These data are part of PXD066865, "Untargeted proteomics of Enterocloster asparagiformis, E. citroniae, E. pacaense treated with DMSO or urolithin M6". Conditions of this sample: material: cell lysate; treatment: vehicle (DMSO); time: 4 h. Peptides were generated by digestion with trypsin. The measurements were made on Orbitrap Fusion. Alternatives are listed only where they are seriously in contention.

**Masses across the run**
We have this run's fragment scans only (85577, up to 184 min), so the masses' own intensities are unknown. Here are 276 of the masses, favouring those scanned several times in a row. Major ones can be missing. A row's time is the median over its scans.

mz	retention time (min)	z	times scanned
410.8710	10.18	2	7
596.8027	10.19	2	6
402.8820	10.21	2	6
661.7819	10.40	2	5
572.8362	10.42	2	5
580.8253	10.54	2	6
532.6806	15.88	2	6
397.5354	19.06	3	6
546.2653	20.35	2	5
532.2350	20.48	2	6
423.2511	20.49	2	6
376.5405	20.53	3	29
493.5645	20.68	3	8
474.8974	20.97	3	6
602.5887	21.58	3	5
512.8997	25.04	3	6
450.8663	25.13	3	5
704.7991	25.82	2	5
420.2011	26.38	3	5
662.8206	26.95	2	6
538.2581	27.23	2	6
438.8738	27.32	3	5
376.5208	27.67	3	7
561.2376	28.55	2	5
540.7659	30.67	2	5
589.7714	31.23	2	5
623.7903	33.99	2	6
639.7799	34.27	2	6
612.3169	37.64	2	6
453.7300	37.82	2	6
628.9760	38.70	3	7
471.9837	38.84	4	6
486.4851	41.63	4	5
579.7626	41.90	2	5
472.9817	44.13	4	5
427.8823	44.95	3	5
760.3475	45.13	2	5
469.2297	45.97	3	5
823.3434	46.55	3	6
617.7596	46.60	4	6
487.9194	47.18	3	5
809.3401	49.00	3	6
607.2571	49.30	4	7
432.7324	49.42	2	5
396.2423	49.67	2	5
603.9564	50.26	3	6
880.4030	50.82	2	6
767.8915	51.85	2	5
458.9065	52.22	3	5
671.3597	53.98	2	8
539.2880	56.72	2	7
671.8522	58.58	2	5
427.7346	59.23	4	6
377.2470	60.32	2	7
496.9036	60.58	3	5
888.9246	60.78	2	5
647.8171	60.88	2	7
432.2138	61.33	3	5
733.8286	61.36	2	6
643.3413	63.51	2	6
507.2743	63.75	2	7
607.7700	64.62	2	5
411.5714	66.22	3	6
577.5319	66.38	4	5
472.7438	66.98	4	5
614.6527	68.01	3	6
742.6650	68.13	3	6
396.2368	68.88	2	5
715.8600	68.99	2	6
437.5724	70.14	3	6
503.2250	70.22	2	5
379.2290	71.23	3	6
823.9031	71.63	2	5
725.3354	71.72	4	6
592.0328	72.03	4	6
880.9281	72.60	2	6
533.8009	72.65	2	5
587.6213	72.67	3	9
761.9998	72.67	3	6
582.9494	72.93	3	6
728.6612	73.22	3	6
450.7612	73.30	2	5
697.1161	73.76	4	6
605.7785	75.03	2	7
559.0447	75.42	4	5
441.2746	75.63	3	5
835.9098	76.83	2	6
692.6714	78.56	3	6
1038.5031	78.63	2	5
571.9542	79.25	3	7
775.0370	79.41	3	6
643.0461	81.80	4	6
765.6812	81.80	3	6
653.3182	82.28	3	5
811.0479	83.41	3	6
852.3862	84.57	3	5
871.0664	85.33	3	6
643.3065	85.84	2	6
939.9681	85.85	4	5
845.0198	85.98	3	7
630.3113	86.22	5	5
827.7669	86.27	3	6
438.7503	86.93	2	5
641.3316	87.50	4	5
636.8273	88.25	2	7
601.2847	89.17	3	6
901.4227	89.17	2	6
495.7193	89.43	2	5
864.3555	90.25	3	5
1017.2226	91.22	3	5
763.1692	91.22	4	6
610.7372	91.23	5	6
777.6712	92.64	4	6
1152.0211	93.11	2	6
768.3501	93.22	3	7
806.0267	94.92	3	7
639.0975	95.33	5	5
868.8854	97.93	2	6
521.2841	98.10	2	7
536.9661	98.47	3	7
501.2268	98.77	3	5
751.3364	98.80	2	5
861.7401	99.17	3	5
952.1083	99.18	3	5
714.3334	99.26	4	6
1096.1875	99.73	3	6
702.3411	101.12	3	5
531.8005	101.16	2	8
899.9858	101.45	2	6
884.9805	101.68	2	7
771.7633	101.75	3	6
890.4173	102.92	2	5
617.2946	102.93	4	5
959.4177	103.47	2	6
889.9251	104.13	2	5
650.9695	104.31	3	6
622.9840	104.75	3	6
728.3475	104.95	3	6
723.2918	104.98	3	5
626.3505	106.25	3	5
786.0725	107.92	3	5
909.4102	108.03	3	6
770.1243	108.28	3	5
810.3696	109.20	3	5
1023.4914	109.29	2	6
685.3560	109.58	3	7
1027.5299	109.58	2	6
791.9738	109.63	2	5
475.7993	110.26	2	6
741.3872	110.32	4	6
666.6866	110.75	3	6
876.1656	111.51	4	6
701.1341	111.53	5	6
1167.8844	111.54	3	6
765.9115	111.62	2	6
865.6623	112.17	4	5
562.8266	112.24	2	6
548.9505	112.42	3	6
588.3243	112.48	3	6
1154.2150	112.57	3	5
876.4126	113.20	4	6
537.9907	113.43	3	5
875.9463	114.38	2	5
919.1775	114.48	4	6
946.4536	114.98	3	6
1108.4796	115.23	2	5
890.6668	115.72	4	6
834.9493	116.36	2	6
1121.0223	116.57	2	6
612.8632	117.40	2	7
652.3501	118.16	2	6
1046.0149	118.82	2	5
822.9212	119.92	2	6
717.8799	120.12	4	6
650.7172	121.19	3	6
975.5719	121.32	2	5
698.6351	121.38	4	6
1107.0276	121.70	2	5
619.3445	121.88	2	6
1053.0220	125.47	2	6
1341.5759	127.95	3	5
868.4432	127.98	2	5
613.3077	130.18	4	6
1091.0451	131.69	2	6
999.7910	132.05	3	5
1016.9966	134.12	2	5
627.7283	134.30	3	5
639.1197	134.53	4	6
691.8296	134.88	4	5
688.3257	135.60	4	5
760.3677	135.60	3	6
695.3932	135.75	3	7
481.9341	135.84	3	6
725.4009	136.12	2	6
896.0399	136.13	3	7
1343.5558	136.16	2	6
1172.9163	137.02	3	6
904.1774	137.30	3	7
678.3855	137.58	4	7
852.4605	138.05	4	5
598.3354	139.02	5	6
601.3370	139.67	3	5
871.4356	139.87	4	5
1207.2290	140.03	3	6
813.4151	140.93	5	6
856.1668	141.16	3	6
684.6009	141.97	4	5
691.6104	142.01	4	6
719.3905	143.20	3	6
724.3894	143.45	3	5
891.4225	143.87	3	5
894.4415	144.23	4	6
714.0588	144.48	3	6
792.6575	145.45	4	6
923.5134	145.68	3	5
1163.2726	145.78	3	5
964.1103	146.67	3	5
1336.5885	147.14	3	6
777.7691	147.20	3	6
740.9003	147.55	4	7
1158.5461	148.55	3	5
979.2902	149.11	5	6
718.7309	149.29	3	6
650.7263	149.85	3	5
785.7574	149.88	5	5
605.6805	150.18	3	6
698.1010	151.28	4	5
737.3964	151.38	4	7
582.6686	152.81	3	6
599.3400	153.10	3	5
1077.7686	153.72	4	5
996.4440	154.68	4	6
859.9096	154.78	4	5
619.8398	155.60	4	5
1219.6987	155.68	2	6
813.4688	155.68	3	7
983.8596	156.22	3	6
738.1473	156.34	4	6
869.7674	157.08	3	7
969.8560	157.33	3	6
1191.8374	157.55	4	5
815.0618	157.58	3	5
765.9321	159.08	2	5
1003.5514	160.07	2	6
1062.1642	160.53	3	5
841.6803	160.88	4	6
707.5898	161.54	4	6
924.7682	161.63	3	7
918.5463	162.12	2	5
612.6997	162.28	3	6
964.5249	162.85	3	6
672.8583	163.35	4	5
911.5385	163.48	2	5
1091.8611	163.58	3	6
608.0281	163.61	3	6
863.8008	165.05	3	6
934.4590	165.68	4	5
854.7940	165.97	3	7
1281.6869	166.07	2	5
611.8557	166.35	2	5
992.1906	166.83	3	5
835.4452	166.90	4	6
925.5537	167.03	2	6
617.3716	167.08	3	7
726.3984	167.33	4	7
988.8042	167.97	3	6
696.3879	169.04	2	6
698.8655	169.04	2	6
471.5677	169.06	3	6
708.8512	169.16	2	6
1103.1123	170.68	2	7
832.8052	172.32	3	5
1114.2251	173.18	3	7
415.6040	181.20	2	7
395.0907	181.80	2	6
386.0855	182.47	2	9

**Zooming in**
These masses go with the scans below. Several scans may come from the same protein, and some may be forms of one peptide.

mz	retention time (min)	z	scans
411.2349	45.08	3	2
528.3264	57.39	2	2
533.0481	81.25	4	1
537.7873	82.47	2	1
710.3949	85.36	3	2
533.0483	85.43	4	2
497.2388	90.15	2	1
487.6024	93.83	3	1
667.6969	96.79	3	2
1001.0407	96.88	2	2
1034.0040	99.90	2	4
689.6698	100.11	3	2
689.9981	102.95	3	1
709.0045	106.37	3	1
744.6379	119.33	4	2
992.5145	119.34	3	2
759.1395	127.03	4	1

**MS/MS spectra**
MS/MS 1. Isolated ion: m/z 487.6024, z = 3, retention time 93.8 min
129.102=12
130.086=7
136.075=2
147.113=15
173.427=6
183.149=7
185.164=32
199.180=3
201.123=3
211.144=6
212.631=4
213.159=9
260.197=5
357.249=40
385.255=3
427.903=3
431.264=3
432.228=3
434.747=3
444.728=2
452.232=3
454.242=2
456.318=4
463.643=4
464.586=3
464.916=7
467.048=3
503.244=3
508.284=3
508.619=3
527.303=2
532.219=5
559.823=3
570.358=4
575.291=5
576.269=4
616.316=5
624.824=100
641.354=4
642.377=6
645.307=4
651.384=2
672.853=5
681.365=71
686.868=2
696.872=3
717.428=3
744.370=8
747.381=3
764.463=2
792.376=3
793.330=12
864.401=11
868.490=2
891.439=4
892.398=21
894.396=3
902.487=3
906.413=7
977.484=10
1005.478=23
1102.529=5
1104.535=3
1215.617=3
First choice: VLVRC[+58.0055]DFNVPLK
Reliability: 0.90
Peak assignments: y_1-H2O = 129.102, y_1-NH3 = 130.086, y_1 = 147.113, int(PL-CO) = 183.149, a_2 = 185.164, int(PL) = 211.144, b_2 = 213.159, y_2 = 260.197, y_3 = 357.249, y_4 = 456.318, b_8 2+ = 503.244, int(VRC[+58.0055]D) = 532.219, y_5 = 570.358, y_9 2+ = 575.291, y_10-NH3 2+ = 616.316, y_10 2+ = 624.824, y_11-NH3 2+ = 672.853, y_11 2+ = 681.365, y_6 = 717.428, b_6 = 744.370, b_7 = 891.439, a_8 = 977.484, b_8 = 1005.478

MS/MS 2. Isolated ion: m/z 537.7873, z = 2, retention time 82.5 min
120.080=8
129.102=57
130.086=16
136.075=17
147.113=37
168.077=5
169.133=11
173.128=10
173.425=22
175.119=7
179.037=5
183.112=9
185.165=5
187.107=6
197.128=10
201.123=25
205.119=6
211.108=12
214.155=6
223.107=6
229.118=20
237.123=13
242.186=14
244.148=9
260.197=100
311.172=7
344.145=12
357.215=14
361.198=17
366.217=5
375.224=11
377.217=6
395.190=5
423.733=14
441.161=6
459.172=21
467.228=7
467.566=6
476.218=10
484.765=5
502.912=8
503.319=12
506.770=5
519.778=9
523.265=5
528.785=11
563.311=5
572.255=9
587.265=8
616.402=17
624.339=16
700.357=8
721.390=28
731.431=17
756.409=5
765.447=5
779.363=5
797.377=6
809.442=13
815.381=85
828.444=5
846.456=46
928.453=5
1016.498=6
First choice: (+27.99)-TVDDLKDLK
Reliability: 0.65
Next best: T(+27.99)VDDLKDLK [0.20]; other [0.15]
Localization is not certain.
Peak assignments (top candidate): y_1-H2O = 129.102, y_1-NH3 = 130.086, y_1 = 147.113, a_2 = 201.123, b_2-H2O = 211.108, b_2 = 229.118, y_2-H2O = 242.186, y_2 = 260.197, b_3 = 344.145, y_3-H2O = 357.215, y_6 2+ = 366.217, y_3 = 375.224, y_7 2+ = 423.733, b_4-H2O = 441.161, b_4 = 459.172, y_4 = 503.319, precursor-H2O 2+ = 528.785, b_5 = 572.255, y_5 = 616.402, b_6 = 700.357, y_6 = 731.431, b_7-H2O = 797.377, b_7 = 815.381, y_7-H2O = 828.444, y_7 = 846.456, b_8 = 928.453

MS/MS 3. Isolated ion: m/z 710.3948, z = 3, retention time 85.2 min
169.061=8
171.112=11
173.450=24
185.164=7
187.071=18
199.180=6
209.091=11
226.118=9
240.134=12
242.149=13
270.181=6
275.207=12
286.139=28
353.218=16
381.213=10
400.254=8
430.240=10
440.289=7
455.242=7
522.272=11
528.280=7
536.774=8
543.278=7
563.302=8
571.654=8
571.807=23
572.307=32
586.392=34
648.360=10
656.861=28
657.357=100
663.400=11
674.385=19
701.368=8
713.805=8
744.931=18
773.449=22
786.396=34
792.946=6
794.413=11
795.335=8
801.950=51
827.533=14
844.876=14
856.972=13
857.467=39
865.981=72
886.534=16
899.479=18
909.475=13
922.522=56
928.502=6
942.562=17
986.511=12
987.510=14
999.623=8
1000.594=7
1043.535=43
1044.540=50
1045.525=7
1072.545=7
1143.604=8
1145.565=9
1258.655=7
First choice: EGVIQNYNRIDGAIPTIKK
Reliability: 0.99
Peak assignments: b_2-H2O = 169.061, b_2 = 187.071, int(GAI) = 242.149, int(GVI) = 270.181, y_2 = 275.207, b_3 = 286.139, b_4-H2O = 381.213, int(PTIK) = 440.289, y_5 = 586.392, y_12 2+ = 663.400, y_13 2+ = 744.931, y_14-H2O 2+ = 792.946, y_14 2+ = 801.950, y_8 = 827.533, y_15-H2O 2+ = 856.972, y_15-NH3 2+ = 857.467, y_15 2+ = 865.981, y_16 2+ = 922.522, y_9 = 942.562

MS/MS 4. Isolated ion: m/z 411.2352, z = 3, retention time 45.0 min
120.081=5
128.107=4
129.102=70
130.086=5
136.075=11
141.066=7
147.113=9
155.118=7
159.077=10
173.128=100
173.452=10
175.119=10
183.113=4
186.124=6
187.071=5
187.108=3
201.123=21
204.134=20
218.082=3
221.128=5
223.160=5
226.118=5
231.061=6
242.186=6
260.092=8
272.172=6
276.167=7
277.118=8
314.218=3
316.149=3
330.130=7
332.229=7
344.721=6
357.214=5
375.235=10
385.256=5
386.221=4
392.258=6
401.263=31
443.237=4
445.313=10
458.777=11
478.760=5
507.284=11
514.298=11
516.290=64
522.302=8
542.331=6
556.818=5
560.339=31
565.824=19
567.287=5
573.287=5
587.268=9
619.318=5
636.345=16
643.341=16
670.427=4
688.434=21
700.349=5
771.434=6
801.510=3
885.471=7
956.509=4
First choice: TVDDLKDLKGK
Reliability: 0.99
Peak assignments: y_1-H2O = 129.102, y_1-NH3 = 130.086, y_1 = 147.113, a_2 = 173.128, b_2-H2O = 183.113, y_2-H2O = 186.124, y_2-NH3 = 187.108, b_2 = 201.123, y_2 = 204.134, y_4 2+ = 223.160, int(DD) = 231.061, int(LK) = 242.186, y_3-H2O = 314.218, b_3 = 316.149, int(VDD) = 330.130, y_3 = 332.229, y_6 2+ = 344.721, int(DLK) = 357.214, y_7-H2O 2+ = 392.258, y_7 2+ = 401.263, y_4 = 445.313, y_8 2+ = 458.777, y_9-H2O 2+ = 507.284, y_9 2+ = 516.290, y_5-H2O = 542.331, y_10-H2O 2+ = 556.818, y_5 = 560.339, y_10 2+ = 565.824, y_6-H2O = 670.427, y_6 = 688.434

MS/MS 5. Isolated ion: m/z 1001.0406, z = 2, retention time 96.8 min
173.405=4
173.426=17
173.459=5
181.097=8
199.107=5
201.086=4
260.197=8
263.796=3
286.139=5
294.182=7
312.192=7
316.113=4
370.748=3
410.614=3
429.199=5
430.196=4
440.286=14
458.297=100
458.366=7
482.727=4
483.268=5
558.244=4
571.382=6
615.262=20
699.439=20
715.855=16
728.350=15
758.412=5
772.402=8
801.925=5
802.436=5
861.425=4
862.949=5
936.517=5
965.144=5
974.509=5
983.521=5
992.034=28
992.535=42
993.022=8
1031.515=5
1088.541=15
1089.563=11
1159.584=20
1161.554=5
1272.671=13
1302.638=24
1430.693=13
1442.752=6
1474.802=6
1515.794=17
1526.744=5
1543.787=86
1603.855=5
Against scan 3, the neutral mass is about 128.10 Da lighter. The peaks in common include that scan's b_3. Shifted by that mass, divided by the ion's charge: scan 3's y_5 to 458.297 (y_4 here), y_8 to 699.439 (y_7 here), y_15 2+ to 801.925 (y_14 2+ here).
First choice: EGVIQNYNRIDGAIPTIK
Reliability: 0.90
Peak assignments: int(PT-H2O) = 181.097, int(PT) = 199.107, y_2 = 260.197, b_3 = 286.139, int(IPT-H2O) = 294.182, int(IPT) = 312.192, y_4-H2O = 440.286, y_4 = 458.297, y_5 = 571.382, y_7 = 699.439, b_13 2+ = 715.855, b_14 2+ = 772.402, y_14 2+ = 801.925, y_17 2+ = 936.517, precursor-H2O 2+ = 992.034, precursor-NH3 2+ = 992.535, b_11 = 1302.638, b_13 = 1430.693, y_13 = 1474.802, a_14 = 1515.794, b_14-NH3 = 1526.744, b_14 = 1543.787

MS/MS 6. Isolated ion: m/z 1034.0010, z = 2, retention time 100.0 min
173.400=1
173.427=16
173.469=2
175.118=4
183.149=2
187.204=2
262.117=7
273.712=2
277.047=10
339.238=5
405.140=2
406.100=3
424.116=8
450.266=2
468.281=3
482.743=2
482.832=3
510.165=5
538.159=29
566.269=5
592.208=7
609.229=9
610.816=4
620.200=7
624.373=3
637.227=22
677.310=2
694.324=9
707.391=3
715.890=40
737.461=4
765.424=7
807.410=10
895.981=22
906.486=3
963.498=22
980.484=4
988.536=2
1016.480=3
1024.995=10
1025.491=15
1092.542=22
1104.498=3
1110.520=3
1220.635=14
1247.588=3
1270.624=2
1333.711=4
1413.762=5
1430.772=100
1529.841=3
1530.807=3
First choice: C[+58.0055]DFNVPLKEGVIQNYNR
Reliability: 0.90
Peak assignments: y_1 = 175.118, int(FN) = 262.117, b_2 = 277.047, int(PLK) = 339.238, b_3 = 424.116, int(PLKE) = 468.281, a_4 = 510.165, b_4 = 538.159, y_4 = 566.269, a_5 = 609.229, y_10 2+ = 610.816, b_5-NH3 = 620.200, int(PLKEGV) = 624.373, b_5 = 637.227, y_5 = 694.324, y_12 2+ = 715.890, y_13 2+ = 765.424, y_6 = 807.410, y_15 2+ = 895.981, y_8 = 963.498, precursor-H2O 2+ = 1024.995, precursor-NH3 2+ = 1025.491, y_9 = 1092.542, b_9 = 1104.498, y_10 = 1220.635, y_11 = 1333.711, y_12 = 1430.772, y_13 = 1529.841

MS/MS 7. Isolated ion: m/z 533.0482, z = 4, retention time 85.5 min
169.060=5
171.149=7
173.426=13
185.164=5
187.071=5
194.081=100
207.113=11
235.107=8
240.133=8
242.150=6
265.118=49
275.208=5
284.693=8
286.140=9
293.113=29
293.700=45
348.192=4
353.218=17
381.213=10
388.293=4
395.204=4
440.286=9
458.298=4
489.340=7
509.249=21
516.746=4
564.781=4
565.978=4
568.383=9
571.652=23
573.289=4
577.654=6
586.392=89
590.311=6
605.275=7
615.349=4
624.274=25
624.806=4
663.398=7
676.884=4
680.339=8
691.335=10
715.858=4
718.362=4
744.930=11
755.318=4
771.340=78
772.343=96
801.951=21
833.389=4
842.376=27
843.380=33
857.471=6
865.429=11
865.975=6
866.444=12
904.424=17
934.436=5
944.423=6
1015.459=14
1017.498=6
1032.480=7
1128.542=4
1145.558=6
Same neutral mass as scan 3, in a different charge state and at about the same time. Recurring here: scan 3's b_2, b_3, y_2, y_5, y_12 2+, y_13 2+, y_14 2+ and y_15 2+.
First choice: EGVIQNYNRIDGAIPTIKK
Reliability: 0.99
Peak assignments: b_2-H2O = 169.060, b_2 = 187.071, int(GAI) = 242.150, y_2 = 275.208, y_5-H2O 2+ = 284.693, b_3 = 286.140, y_5 2+ = 293.700, b_4-H2O = 381.213, y_3 = 388.293, int(PTIK) = 440.286, y_4 = 489.340, y_5-H2O = 568.383, y_15 3+ = 577.654, y_5 = 586.392, y_16 3+ = 615.349, y_12 2+ = 663.398, b_12 2+ = 680.339, b_13 2+ = 715.858, y_13 2+ = 744.930, y_14 2+ = 801.951, y_15-NH3 2+ = 857.471, y_15 2+ = 865.975

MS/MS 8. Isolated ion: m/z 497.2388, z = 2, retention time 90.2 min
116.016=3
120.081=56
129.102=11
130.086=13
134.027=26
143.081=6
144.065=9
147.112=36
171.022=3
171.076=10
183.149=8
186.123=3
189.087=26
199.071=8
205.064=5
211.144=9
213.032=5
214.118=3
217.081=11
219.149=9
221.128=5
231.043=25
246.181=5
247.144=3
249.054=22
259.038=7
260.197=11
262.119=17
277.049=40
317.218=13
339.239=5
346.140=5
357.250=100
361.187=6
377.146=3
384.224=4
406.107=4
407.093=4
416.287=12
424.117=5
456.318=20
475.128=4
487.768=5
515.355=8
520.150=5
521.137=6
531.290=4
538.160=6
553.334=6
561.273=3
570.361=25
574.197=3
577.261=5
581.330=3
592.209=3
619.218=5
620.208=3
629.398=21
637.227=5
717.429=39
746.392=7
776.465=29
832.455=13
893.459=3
Relative to scan 1, the neutral mass is about 467.32 Da lighter. The peaks in common include that scan's y_1, y_2, y_3, y_4, y_5 and y_6. Moved by the same mass: scan 1's b_6 to 277.049 (b_2 here), b_7 to 424.117 (b_3 here), b_8 to 538.160 (b_4 here).
First choice: C[+58.0055]DFNVPLK
Reliability: 0.90
Peak assignments: Imm-F = 120.081, y_1-H2O = 129.102, y_1-NH3 = 130.086, a_1 = 134.027, y_1 = 147.112, int(PL-CO) = 183.149, int(NV-CO) = 186.123, int(PL) = 211.144, int(NV) = 214.118, a_2 = 249.054, b_2-H2O = 259.038, y_2 = 260.197, int(FN) = 262.119, b_2 = 277.049, y_3-H2O = 339.239, y_3 = 357.250, int(FNV) = 361.187, int(DFN) = 377.146, b_3-H2O = 406.107, b_3 = 424.117, y_4 = 456.318, b_4-H2O = 520.150, b_4-NH3 = 521.137, b_4 = 538.160, y_5-NH3 = 553.334, y_5 = 570.361, b_5-H2O = 619.218, b_5-NH3 = 620.208, b_5 = 637.227, y_6 = 717.429, y_7 = 832.455

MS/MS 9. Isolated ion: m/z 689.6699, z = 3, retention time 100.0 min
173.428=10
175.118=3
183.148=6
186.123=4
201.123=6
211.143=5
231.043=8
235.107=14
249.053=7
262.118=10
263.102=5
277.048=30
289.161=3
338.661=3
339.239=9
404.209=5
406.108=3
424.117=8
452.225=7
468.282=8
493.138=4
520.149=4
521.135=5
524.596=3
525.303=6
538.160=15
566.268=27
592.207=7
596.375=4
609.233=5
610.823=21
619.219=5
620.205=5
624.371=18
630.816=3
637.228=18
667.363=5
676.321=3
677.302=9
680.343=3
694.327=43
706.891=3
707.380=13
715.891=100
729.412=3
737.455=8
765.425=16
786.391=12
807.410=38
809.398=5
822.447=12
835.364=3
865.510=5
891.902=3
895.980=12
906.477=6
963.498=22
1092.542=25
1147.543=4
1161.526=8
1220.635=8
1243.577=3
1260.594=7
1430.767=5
The same neutral mass as scan 6, at another charge and at about the same time. Shared peaks include that scan's y_8, y_9, y_10, y_10 2+, y_12, y_12 2+, y_13 2+ and y_15 2+.
First choice: C[+58.0055]DFNVPLKEGVIQNYNR
Reliability: 0.90
Peak assignments: y_1 = 175.118, int(PL-CO) = 183.148, int(PL) = 211.143, int(DF-CO) = 235.107, a_2 = 249.053, int(FN) = 262.118, int(DF) = 263.102, b_2 = 277.048, y_2 = 289.161, int(PLK) = 339.239, y_6 2+ = 404.209, b_3-H2O = 406.108, b_3 = 424.117, y_3 = 452.225, int(PLKE) = 468.282, b_4-H2O = 520.149, b_4-NH3 = 521.135, int(PLKEG) = 525.303, b_4 = 538.160, y_4 = 566.268, a_5 = 609.233, y_10 2+ = 610.823, b_5-H2O = 619.219, b_5-NH3 = 620.205, int(PLKEGV) = 624.371, b_5 = 637.228, y_11 2+ = 667.363, y_5-NH3 = 677.302, y_5 = 694.327, y_12-H2O 2+ = 706.891, y_12-NH3 2+ = 707.380, y_12 2+ = 715.891, y_13 2+ = 765.425, y_6 = 807.410, y_14 2+ = 822.447, y_15 2+ = 895.980, y_7 = 906.477, y_8 = 963.498, y_9 = 1092.542, b_10 = 1161.526, y_10 = 1220.635, b_11 = 1260.594, y_12 = 1430.767

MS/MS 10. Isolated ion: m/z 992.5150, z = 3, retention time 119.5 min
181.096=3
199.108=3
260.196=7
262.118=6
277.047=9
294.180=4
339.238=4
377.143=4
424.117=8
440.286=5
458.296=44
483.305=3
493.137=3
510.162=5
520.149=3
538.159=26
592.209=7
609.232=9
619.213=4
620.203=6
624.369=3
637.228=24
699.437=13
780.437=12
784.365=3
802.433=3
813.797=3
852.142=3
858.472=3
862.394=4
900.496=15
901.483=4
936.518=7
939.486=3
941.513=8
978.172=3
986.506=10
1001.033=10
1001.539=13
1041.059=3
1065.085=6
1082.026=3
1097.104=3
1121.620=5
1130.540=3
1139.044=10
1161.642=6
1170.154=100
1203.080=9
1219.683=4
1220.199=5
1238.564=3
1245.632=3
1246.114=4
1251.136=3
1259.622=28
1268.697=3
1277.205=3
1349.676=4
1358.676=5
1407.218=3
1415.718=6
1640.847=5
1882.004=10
Relative to scan 9, this peptide measures about 908.54 Da heavier. Shared peaks include that scan's b_2, b_3, b_4 and b_5. Moved by the same mass, divided by the ion's charge: that scan's y_6 2+ to 858.472 (y_15 2+ here), y_10 2+ to 1065.085 (y_19 2+ here), y_11 2+ to 1121.620 (y_20 2+ here), y_12 2+ to 1170.154 (y_21 2+ here), y_13 2+ to 1219.683 (y_22 2+ here).
First choice: C[+58.0055]DFNVPLKEGVIQNYNRIDGAIPTIK
Reliability: 0.90
Peak assignments: int(PT-H2O) = 181.096, int(PT) = 199.108, y_2 = 260.196, int(FN) = 262.118, b_2 = 277.047, int(PLK) = 339.238, int(DFN) = 377.143, b_3 = 424.117, y_4-H2O = 440.286, y_4 = 458.296, a_4 = 510.162, b_4-H2O = 520.149, b_4 = 538.159, a_5 = 609.232, b_5-H2O = 619.213, b_5-NH3 = 620.203, int(PLKEGV) = 624.369, b_5 = 637.228, y_7 = 699.437, y_15 2+ = 858.472, y_24 3+ = 900.496, y_17 2+ = 936.518, precursor-H2O 3+ = 986.506, y_18 2+ = 1001.033, y_18 2+ isotope = 1001.539, y_19 2+ = 1065.085, y_20 2+ = 1121.620, b_19-NH3 2+ = 1130.540, b_19 2+ = 1139.044, y_21-NH3 2+ = 1161.642, y_21 2+ = 1170.154, b_21 2+ = 1203.080, y_22 2+ = 1219.683, b_22 2+ = 1259.622, b_24-H2O 2+ = 1349.676, b_24 2+ = 1358.676

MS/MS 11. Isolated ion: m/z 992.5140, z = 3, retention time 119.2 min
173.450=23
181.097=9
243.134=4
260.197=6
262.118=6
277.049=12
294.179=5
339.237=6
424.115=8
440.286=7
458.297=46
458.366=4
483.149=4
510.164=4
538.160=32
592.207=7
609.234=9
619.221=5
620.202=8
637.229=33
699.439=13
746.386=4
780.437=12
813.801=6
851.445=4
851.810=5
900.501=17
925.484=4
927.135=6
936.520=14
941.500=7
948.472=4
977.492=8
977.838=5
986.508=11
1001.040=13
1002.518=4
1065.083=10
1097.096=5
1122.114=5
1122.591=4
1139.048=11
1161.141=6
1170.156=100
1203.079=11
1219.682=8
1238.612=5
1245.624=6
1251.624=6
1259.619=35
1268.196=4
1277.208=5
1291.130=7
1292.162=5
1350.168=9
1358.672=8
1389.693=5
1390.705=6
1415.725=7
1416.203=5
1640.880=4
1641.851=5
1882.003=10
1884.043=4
Same precursor as scan 10 and at about the same time. Recurring here: that scan's y_4, y_7, y_17 2+, y_18 2+, y_19 2+, y_21 2+, y_22 2+ and y_24 3+.
First choice: C[+58.0055]DFNVPLKEGVIQNYNRIDGAIPTIK
Reliability: 0.90
Peak assignments: y_2 = 260.197, int(FN) = 262.118, b_2 = 277.049, int(PLK) = 339.237, b_3 = 424.115, y_4-H2O = 440.286, y_4 = 458.297, a_4 = 510.164, b_4 = 538.160, a_5 = 609.234, b_5-H2O = 619.221, b_5-NH3 = 620.202, b_5 = 637.229, y_7 = 699.439, y_24 3+ = 900.501, y_17 2+ = 936.520, precursor-H2O 3+ = 986.508, y_18 2+ = 1001.040, y_19 2+ = 1065.083, b_19 2+ = 1139.048, y_21-H2O 2+ = 1161.141, y_21 2+ = 1170.156, b_21 2+ = 1203.079, y_22 2+ = 1219.682, b_22 2+ = 1259.619, y_23-NH3 2+ = 1268.196, b_24-NH3 2+ = 1350.168, b_24 2+ = 1358.672

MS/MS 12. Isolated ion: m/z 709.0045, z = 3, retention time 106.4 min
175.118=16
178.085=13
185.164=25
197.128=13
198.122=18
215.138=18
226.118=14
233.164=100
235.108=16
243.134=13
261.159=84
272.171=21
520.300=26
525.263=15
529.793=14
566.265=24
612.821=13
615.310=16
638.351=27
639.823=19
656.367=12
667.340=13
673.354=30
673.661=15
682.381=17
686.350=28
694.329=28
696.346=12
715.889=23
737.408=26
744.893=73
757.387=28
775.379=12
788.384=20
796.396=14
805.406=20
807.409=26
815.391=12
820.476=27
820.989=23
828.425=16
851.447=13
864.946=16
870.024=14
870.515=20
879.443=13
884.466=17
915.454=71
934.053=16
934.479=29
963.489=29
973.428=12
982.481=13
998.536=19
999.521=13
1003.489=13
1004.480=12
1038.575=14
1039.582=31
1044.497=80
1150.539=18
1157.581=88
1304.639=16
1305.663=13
First choice: no peptide assigned

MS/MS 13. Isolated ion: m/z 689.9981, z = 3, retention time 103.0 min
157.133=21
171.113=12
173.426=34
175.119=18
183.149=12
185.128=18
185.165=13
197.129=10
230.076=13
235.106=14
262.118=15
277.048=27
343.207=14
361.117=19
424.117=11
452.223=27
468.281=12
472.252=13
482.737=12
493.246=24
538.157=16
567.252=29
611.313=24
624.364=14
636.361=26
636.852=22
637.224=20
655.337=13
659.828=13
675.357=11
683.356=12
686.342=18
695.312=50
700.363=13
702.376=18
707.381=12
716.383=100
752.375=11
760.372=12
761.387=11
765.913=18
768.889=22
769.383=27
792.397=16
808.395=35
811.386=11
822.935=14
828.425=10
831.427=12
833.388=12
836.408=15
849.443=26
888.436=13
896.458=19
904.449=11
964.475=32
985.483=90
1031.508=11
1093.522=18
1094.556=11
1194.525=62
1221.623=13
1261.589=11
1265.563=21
Against scan 9, this peptide measures about 0.98 Da heavier. Recurring here: that scan's b_2, b_3, b_4, b_5, y_1 and y_3. Shifted by that mass: scan 9's y_4 to 567.252, y_5 to 695.312, y_6 to 808.395, y_8 to 964.475, y_9 to 1093.522.
First choice: C[+58.0055]DFNVPLKEGVIQN[+0.9840]YNR
Reliability: 0.85
Next best: C[+58.0055]DFNVPLKEGVIQNYN[+0.9840]R [0.05]
Localization is not certain.
Peak assignments (top candidate): y_1 = 175.119, b_2 = 277.048, b_3 = 424.117, y_3 = 452.223, int(PLKE) = 468.281, y_8 2+ = 482.737, b_4 = 538.157, y_4 = 567.252, y_10 2+ = 611.313, b_5 = 637.224, y_5 = 695.312, y_12-H2O 2+ = 707.381, y_12 2+ = 716.383, y_13 2+ = 765.913, y_6 = 808.395, y_14 2+ = 822.935, y_15 2+ = 896.458, y_8 = 964.475, y_9 = 1093.522, y_10 = 1221.623

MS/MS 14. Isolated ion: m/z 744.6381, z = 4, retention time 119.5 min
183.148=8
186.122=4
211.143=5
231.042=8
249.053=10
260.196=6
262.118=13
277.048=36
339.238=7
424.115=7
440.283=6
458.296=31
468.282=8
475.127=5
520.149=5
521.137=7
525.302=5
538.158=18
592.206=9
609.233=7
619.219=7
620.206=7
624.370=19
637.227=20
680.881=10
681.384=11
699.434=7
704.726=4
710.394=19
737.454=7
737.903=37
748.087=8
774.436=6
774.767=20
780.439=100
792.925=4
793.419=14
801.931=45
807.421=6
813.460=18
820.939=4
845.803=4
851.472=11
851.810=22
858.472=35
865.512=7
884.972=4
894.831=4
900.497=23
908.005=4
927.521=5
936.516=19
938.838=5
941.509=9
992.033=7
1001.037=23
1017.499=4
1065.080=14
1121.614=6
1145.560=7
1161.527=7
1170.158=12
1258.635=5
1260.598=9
The same neutral mass as scan 10, in a different charge state and at about the same time. Shared peaks include that scan's y_4, y_7, y_15 2+, y_17 2+, y_18 2+, y_19 2+, y_21 2+ and y_24 3+.
First choice: C[+58.0055]DFNVPLKEGVIQNYNRIDGAIPTIK
Reliability: 0.90
Peak assignments: int(PL-CO) = 183.148, int(PL) = 211.143, a_2 = 249.053, y_2 = 260.196, int(FN) = 262.118, b_2 = 277.048, int(PLK) = 339.238, b_3 = 424.115, y_4-H2O = 440.283, y_4 = 458.296, int(PLKE) = 468.282, b_4-H2O = 520.149, int(PLKEG) = 525.302, b_4 = 538.158, a_5 = 609.233, b_5-H2O = 619.219, b_5-NH3 = 620.206, int(PLKEGV) = 624.370, b_5 = 637.227, y_12 2+ = 680.881, y_12 2+ isotope = 681.384, y_7 = 699.434, y_19 3+ = 710.394, y_13 2+ = 737.903, y_20 3+ = 748.087, y_21 3+ = 780.439, y_14-H2O 2+ = 792.925, y_14-NH3 2+ = 793.419, y_14 2+ = 801.931, y_22 3+ = 813.460, y_23 3+ = 851.472, y_23 3+ isotope = 851.810, y_15 2+ = 858.472, y_24 3+ = 900.497, y_16 2+ = 908.005, y_17-H2O 2+ = 927.521, y_17 2+ = 936.516, y_25 3+ = 938.838, y_18-H2O 2+ = 992.033, y_18 2+ = 1001.037, y_19 2+ = 1065.080, b_10 = 1161.527, y_21 2+ = 1170.158, b_11 = 1260.598

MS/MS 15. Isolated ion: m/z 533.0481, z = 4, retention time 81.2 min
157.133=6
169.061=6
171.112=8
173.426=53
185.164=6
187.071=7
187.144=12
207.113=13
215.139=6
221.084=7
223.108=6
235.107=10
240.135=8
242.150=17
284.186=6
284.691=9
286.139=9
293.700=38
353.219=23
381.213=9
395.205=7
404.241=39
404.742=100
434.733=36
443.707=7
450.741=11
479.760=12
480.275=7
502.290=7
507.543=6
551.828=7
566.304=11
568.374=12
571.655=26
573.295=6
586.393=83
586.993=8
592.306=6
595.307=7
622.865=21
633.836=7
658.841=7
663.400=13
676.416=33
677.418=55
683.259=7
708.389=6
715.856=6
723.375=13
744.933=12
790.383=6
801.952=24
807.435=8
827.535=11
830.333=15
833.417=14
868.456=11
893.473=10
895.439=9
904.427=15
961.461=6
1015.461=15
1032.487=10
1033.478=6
The same precursor as scan 7, but 4 min earlier. The peaks in common include scan 7's b_2, b_3, b_13 2+, y_5, y_5 2+, y_12 2+, y_13 2+ and y_14 2+.
First choice: EGVIQNYNRIDGAIPTIKK
Reliability: 0.90
Peak assignments: b_2-H2O = 169.061, b_2 = 187.071, int(GAI) = 242.150, y_5-H2O 2+ = 284.691, b_3 = 286.139, y_5 2+ = 293.700, b_4-H2O = 381.213, y_5 = 586.393, y_12 2+ = 663.400, b_13 2+ = 715.856, y_13 2+ = 744.933, y_14 2+ = 801.952, y_8 = 827.535

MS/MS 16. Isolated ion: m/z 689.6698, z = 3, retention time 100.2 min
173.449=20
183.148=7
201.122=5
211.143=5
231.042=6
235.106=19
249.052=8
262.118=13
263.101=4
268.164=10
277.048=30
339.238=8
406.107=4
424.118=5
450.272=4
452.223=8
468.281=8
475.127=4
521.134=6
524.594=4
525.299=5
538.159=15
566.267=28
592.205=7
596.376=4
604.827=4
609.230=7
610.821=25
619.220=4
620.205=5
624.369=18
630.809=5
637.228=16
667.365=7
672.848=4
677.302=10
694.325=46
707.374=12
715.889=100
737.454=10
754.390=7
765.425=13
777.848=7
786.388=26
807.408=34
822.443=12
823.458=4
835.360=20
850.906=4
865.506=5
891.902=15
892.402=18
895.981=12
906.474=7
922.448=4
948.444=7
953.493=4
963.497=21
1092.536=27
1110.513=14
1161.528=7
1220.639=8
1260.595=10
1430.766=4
The same neutral mass as scan 6, in a different charge state and at about the same time. Shared peaks include scan 6's y_8, y_9, y_10, y_10 2+, y_12, y_12 2+, y_13 2+ and y_15 2+.
First choice: C[+58.0055]DFNVPLKEGVIQNYNR
Reliability: 0.90
Peak assignments: int(PL-CO) = 183.148, int(PL) = 211.143, int(DF-CO) = 235.106, a_2 = 249.052, int(FN) = 262.118, int(DF) = 263.101, b_2 = 277.048, int(PLK) = 339.238, b_3-H2O = 406.107, b_3 = 424.118, y_3 = 452.223, int(PLKE) = 468.281, b_4-NH3 = 521.134, int(PLKEG) = 525.299, b_4 = 538.159, y_4 = 566.267, a_5 = 609.230, y_10 2+ = 610.821, b_5-H2O = 619.220, b_5-NH3 = 620.205, int(PLKEGV) = 624.369, b_5 = 637.228, y_11 2+ = 667.365, y_5-NH3 = 677.302, y_5 = 694.325, y_12-NH3 2+ = 707.374, y_12 2+ = 715.889, y_13 2+ = 765.425, y_6 = 807.408, y_14 2+ = 822.443, y_15 2+ = 895.981, y_7 = 906.474, y_16 2+ = 953.493, y_8 = 963.497, y_9 = 1092.536, b_10 = 1161.528, y_10 = 1220.639, b_11 = 1260.595, y_12 = 1430.766

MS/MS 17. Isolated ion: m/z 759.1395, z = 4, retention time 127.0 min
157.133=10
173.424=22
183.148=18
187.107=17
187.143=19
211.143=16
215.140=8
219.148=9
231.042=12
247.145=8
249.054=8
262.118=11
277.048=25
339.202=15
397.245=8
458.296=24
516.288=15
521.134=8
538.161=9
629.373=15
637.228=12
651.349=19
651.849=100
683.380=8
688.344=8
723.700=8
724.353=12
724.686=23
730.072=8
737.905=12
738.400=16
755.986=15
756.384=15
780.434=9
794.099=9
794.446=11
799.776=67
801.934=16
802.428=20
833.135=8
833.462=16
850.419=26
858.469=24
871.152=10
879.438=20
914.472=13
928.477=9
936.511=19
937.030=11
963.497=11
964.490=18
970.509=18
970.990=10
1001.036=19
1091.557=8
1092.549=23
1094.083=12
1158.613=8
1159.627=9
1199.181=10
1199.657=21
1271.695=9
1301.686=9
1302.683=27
First choice: C[+58.0055]DFNVPLK[+58.0055]EGVIQNYNRIDGAIPTIK
Reliability: 0.40
Next best: other [0.60]
Peak assignments: a_2 = 249.054, b_2 = 277.048, int(GAIP) = 339.202, int(PLK[+58.0055]) = 397.245, y_4 = 458.296, b_4-NH3 = 521.134, b_4 = 538.161, b_5 = 637.228, y_13 2+ = 737.905, y_21 3+ = 799.776, y_14 2+ = 801.934, y_14 2+ isotope = 802.428, y_15 2+ = 858.469, y_17 2+ = 936.511, y_18 2+ = 1001.036, y_19 2+ = 1094.083, y_21 2+ = 1199.181

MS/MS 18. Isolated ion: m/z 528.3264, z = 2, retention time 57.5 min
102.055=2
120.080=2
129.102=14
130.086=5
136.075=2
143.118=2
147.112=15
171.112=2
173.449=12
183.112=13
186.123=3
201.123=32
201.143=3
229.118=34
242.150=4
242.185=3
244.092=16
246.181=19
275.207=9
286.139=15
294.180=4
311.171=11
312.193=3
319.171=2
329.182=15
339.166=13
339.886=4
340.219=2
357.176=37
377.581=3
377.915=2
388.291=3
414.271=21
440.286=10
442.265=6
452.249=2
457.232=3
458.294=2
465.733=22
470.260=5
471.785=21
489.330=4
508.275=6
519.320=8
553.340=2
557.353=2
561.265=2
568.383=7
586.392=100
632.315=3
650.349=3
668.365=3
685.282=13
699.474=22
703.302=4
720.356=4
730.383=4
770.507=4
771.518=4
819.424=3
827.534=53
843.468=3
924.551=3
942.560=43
Relative to scan 3, this peptide measures about 1073.52 Da lighter. Recurring here: scan 3's y_2, y_5, y_8 and y_9.
First choice: IDGAIPTIKK
Reliability: 0.99
Peak assignments: y_1-H2O = 129.102, y_1-NH3 = 130.086, y_1 = 147.112, a_2 = 201.123, b_2 = 229.118, int(GAI) = 242.150, int(IK) = 242.185, int(DGA) = 244.092, y_2 = 275.207, b_3 = 286.139, int(IPT-H2O) = 294.180, int(IPT) = 312.193, a_4 = 329.182, b_4-H2O = 339.166, b_4 = 357.176, y_3 = 388.291, y_8 2+ = 414.271, int(PTIK) = 440.286, a_5 = 442.265, b_5-H2O = 452.249, b_5 = 470.260, y_9 2+ = 471.785, precursor-H2O 2+ = 519.320, y_5-H2O = 568.383, y_5 = 586.392, b_7-H2O = 650.349, b_7 = 668.365, y_6 = 699.474, y_7 = 770.507, y_8 = 827.534, y_9-H2O = 924.551, y_9 = 942.560

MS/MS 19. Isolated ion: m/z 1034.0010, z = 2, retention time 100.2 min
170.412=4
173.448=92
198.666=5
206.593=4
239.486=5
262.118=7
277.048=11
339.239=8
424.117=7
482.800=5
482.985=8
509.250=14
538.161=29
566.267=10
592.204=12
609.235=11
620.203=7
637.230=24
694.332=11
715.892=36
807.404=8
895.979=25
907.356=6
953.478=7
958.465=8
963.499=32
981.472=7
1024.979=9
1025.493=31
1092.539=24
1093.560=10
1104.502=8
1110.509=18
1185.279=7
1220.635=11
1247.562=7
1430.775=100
Same precursor as scan 6 and at about the same time. Recurring here: that scan's y_5, y_6, y_8, y_9, y_10, y_12, y_12 2+ and y_15 2+.
First choice: C[+58.0055]DFNVPLKEGVIQNYNR
Reliability: 0.90
Peak assignments: int(FN) = 262.118, b_2 = 277.048, int(PLK) = 339.239, b_3 = 424.117, b_4 = 538.161, y_4 = 566.267, a_5 = 609.235, b_5-NH3 = 620.203, b_5 = 637.230, y_5 = 694.332, y_12 2+ = 715.892, y_6 = 807.404, y_15 2+ = 895.979, y_8 = 963.499, precursor-NH3 2+ = 1025.493, y_9 = 1092.539, b_9 = 1104.502, y_10 = 1220.635, y_12 = 1430.775

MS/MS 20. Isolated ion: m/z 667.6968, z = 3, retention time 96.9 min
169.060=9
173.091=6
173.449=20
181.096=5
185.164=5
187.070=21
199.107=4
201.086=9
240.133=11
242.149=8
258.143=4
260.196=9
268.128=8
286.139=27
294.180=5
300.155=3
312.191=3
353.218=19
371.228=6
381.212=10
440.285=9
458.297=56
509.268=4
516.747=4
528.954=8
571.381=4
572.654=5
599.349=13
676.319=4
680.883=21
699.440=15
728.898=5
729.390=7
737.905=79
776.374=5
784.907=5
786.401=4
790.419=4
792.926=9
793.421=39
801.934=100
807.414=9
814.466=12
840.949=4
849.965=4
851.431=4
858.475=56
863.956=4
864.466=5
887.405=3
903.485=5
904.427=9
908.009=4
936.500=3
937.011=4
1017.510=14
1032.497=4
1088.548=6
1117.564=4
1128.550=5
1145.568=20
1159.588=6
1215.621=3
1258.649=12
The same neutral mass as scan 5, in a different charge state and at about the same time. Recurring here: scan 5's b_3, y_2, y_4, y_5, y_7 and y_14 2+.
First choice: EGVIQNYNRIDGAIPTIK
Reliability: 0.99
Peak assignments: b_2-H2O = 169.060, int(PT-H2O) = 181.096, b_2 = 187.070, int(PT) = 199.107, int(IQ) = 242.149, a_3 = 258.143, y_2 = 260.196, b_3-H2O = 268.128, b_3 = 286.139, int(IPT-H2O) = 294.180, int(IPT) = 312.191, b_4-H2O = 381.212, y_4-H2O = 440.285, y_4 = 458.297, b_5-H2O = 509.268, y_5 = 571.381, y_15 3+ = 572.654, y_11 2+ = 599.349, y_12 2+ = 680.883, y_7 = 699.440, y_13-H2O 2+ = 728.898, y_13-NH3 2+ = 729.390, y_13 2+ = 737.905, y_14-H2O 2+ = 792.926, y_14-NH3 2+ = 793.421, y_14 2+ = 801.934, y_8 = 814.466, y_15-NH3 2+ = 849.965, y_15 2+ = 858.475, y_16 2+ = 908.009

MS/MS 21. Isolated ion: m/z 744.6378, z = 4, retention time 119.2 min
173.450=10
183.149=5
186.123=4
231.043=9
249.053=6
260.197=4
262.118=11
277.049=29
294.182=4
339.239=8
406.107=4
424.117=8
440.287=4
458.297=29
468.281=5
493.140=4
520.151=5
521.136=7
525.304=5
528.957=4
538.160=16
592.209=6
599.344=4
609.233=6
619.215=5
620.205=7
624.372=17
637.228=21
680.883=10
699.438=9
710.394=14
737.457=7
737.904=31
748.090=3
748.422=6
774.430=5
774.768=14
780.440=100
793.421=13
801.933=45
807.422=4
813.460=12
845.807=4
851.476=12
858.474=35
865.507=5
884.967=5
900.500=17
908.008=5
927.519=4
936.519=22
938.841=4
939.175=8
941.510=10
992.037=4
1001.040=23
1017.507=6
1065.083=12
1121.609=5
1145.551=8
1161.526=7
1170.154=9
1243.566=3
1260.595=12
The same neutral mass as scan 10, at another charge and at about the same time. Recurring here: scan 10's y_4, y_7, y_15 2+, y_17 2+, y_18 2+, y_19 2+, y_21 2+ and y_24 3+.
First choice: C[+58.0055]DFNVPLKEGVIQNYNRIDGAIPTIK
Reliability: 0.90
Peak assignments: a_2 = 249.053, y_2 = 260.197, int(FN) = 262.118, b_2 = 277.049, int(PLK) = 339.239, b_3-H2O = 406.107, b_3 = 424.117, y_4-H2O = 440.287, y_4 = 458.297, int(PLKE) = 468.281, b_4-H2O = 520.151, b_4-NH3 = 521.136, int(PLKEG) = 525.304, b_4 = 538.160, y_11 2+ = 599.344, a_5 = 609.233, b_5-H2O = 619.215, b_5-NH3 = 620.205, int(PLKEGV) = 624.372, b_5 = 637.228, y_12 2+ = 680.883, y_7 = 699.438, y_19 3+ = 710.394, y_13 2+ = 737.904, y_20 3+ = 748.090, y_20 3+ isotope = 748.422, y_21 3+ = 780.440, y_14-NH3 2+ = 793.421, y_14 2+ = 801.933, y_22 3+ = 813.460, y_23 3+ = 851.476, y_15 2+ = 858.474, y_24 3+ = 900.500, y_16 2+ = 908.008, y_17-H2O 2+ = 927.519, y_17 2+ = 936.519, y_25 3+ = 938.841, y_25 3+ isotope = 939.175, y_18-H2O 2+ = 992.037, y_18 2+ = 1001.040, y_19 2+ = 1065.083, b_10 = 1161.526, y_21 2+ = 1170.154, b_11-NH3 = 1243.566, b_11 = 1260.595

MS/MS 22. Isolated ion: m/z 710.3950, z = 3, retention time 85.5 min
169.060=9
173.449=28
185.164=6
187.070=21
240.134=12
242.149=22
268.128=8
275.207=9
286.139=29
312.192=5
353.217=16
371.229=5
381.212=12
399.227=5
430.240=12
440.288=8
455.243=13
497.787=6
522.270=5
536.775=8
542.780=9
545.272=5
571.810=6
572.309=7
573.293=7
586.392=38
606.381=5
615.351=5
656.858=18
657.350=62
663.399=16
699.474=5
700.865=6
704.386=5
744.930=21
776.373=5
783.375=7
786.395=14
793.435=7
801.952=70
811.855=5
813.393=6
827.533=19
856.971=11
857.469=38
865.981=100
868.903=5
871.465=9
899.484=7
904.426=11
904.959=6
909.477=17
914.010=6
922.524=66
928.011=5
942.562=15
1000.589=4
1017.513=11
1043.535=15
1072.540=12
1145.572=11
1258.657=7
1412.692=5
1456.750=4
The same neutral mass as scan 15, at another charge, but 4 min later. The peaks in common include that scan's b_2, b_3, y_5, y_8, y_12 2+, y_13 2+ and y_14 2+.
First choice: EGVIQNYNRIDGAIPTIKK
Reliability: 0.99
Peak assignments: b_2-H2O = 169.060, b_2 = 187.070, int(IQ) = 242.149, b_3-H2O = 268.128, y_2 = 275.207, b_3 = 286.139, int(IPT) = 312.192, a_4 = 371.229, b_4-H2O = 381.212, b_4 = 399.227, int(PTIK) = 440.288, y_5 = 586.392, y_11 2+ = 606.381, y_16 3+ = 615.351, y_12 2+ = 663.399, y_6 = 699.474, precursor-H2O 3+ = 704.386, y_13 2+ = 744.930, y_14-NH3 2+ = 793.435, y_14 2+ = 801.952, y_8 = 827.533, y_15-H2O 2+ = 856.971, y_15-NH3 2+ = 857.469, y_15 2+ = 865.981, y_16-NH3 2+ = 914.010, y_16 2+ = 922.524, y_9 = 942.562, b_13-H2O = 1412.692

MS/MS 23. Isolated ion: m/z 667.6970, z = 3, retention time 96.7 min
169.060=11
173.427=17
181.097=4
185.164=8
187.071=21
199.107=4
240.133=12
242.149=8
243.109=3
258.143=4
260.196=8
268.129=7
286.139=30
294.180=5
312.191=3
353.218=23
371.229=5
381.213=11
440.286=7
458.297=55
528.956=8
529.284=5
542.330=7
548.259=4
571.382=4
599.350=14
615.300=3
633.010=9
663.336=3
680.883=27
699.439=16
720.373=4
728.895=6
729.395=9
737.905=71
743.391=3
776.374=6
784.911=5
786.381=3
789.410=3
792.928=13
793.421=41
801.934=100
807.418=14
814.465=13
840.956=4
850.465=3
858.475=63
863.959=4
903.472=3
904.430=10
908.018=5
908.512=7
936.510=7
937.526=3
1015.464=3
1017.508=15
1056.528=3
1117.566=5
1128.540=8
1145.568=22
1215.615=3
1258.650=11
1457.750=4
The same precursor as scan 20 and at about the same time. Recurring here: that scan's y_7, y_8, y_11 2+, y_12 2+, y_13 2+, y_14 2+, y_15 2+ and y_16 2+.
First choice: EGVIQNYNRIDGAIPTIK
Reliability: 0.99
Peak assignments: b_2-H2O = 169.060, int(PT-H2O) = 181.097, b_2 = 187.071, int(PT) = 199.107, int(IQ) = 242.149, int(QN) = 243.109, a_3 = 258.143, y_2 = 260.196, b_3-H2O = 268.129, b_3 = 286.139, int(IPT-H2O) = 294.180, int(IPT) = 312.191, b_4-H2O = 381.213, y_4-H2O = 440.286, y_4 = 458.297, y_10 2+ = 542.330, int(NYNR) = 548.259, y_5 = 571.382, y_11 2+ = 599.350, y_12 2+ = 680.883, y_7 = 699.439, y_13-H2O 2+ = 728.895, y_13-NH3 2+ = 729.395, y_13 2+ = 737.905, b_7-H2O = 786.381, y_14-H2O 2+ = 792.928, y_14-NH3 2+ = 793.421, y_14 2+ = 801.934, y_8 = 814.465, y_15 2+ = 858.475, y_16 2+ = 908.018, y_16 2+ isotope = 908.512, b_9-H2O = 1056.528

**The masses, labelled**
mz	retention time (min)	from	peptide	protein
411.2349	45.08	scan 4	TVDDLKDLKGK	pgk
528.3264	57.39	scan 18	IDGAIPTIKK	pgk
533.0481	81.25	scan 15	EGVIQNYNRIDGAIPTIKK	pgk
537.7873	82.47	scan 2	(+27.99)-TVDDLKDLK (site uncertain)	pgk
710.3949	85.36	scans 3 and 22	EGVIQNYNRIDGAIPTIKK	pgk
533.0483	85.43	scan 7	EGVIQNYNRIDGAIPTIKK	pgk
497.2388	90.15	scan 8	C[+58.0055]DFNVPLK	pgk
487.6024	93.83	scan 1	VLVRC[+58.0055]DFNVPLK	pgk
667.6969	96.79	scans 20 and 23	EGVIQNYNRIDGAIPTIK	pgk
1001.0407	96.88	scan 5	EGVIQNYNRIDGAIPTIK	pgk
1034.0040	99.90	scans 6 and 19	C[+58.0055]DFNVPLKEGVIQNYNR	pgk
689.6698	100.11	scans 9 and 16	C[+58.0055]DFNVPLKEGVIQNYNR	pgk
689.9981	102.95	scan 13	C[+58.0055]DFNVPLKEGVIQN[+0.9840]YNR (site uncertain)	pgk
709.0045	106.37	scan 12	no label	-
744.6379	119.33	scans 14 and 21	C[+58.0055]DFNVPLKEGVIQNYNRIDGAIPTIK	pgk
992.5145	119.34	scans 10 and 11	C[+58.0055]DFNVPLKEGVIQNYNRIDGAIPTIK	pgk
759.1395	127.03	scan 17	C[+58.0055]DFNVPLK[+58.0055]EGVIQNYNRIDGAIPTIK (only a guess)	pgk, if the peptide is right

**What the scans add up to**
- Scans 1, 2, 3, 4, 5, 6, 7, 8, 9, 10, 11, 13, 14, 15, 16, 18, 19, 20, 21, 22 and 23: 9 peptides of Phosphoglycerate kinase (pgk, A0AA41K8E6, Enterocloster citroniae). These scans cover residues 6-16 and 18-48 of its 405 residues. Scan 17 may belong here too.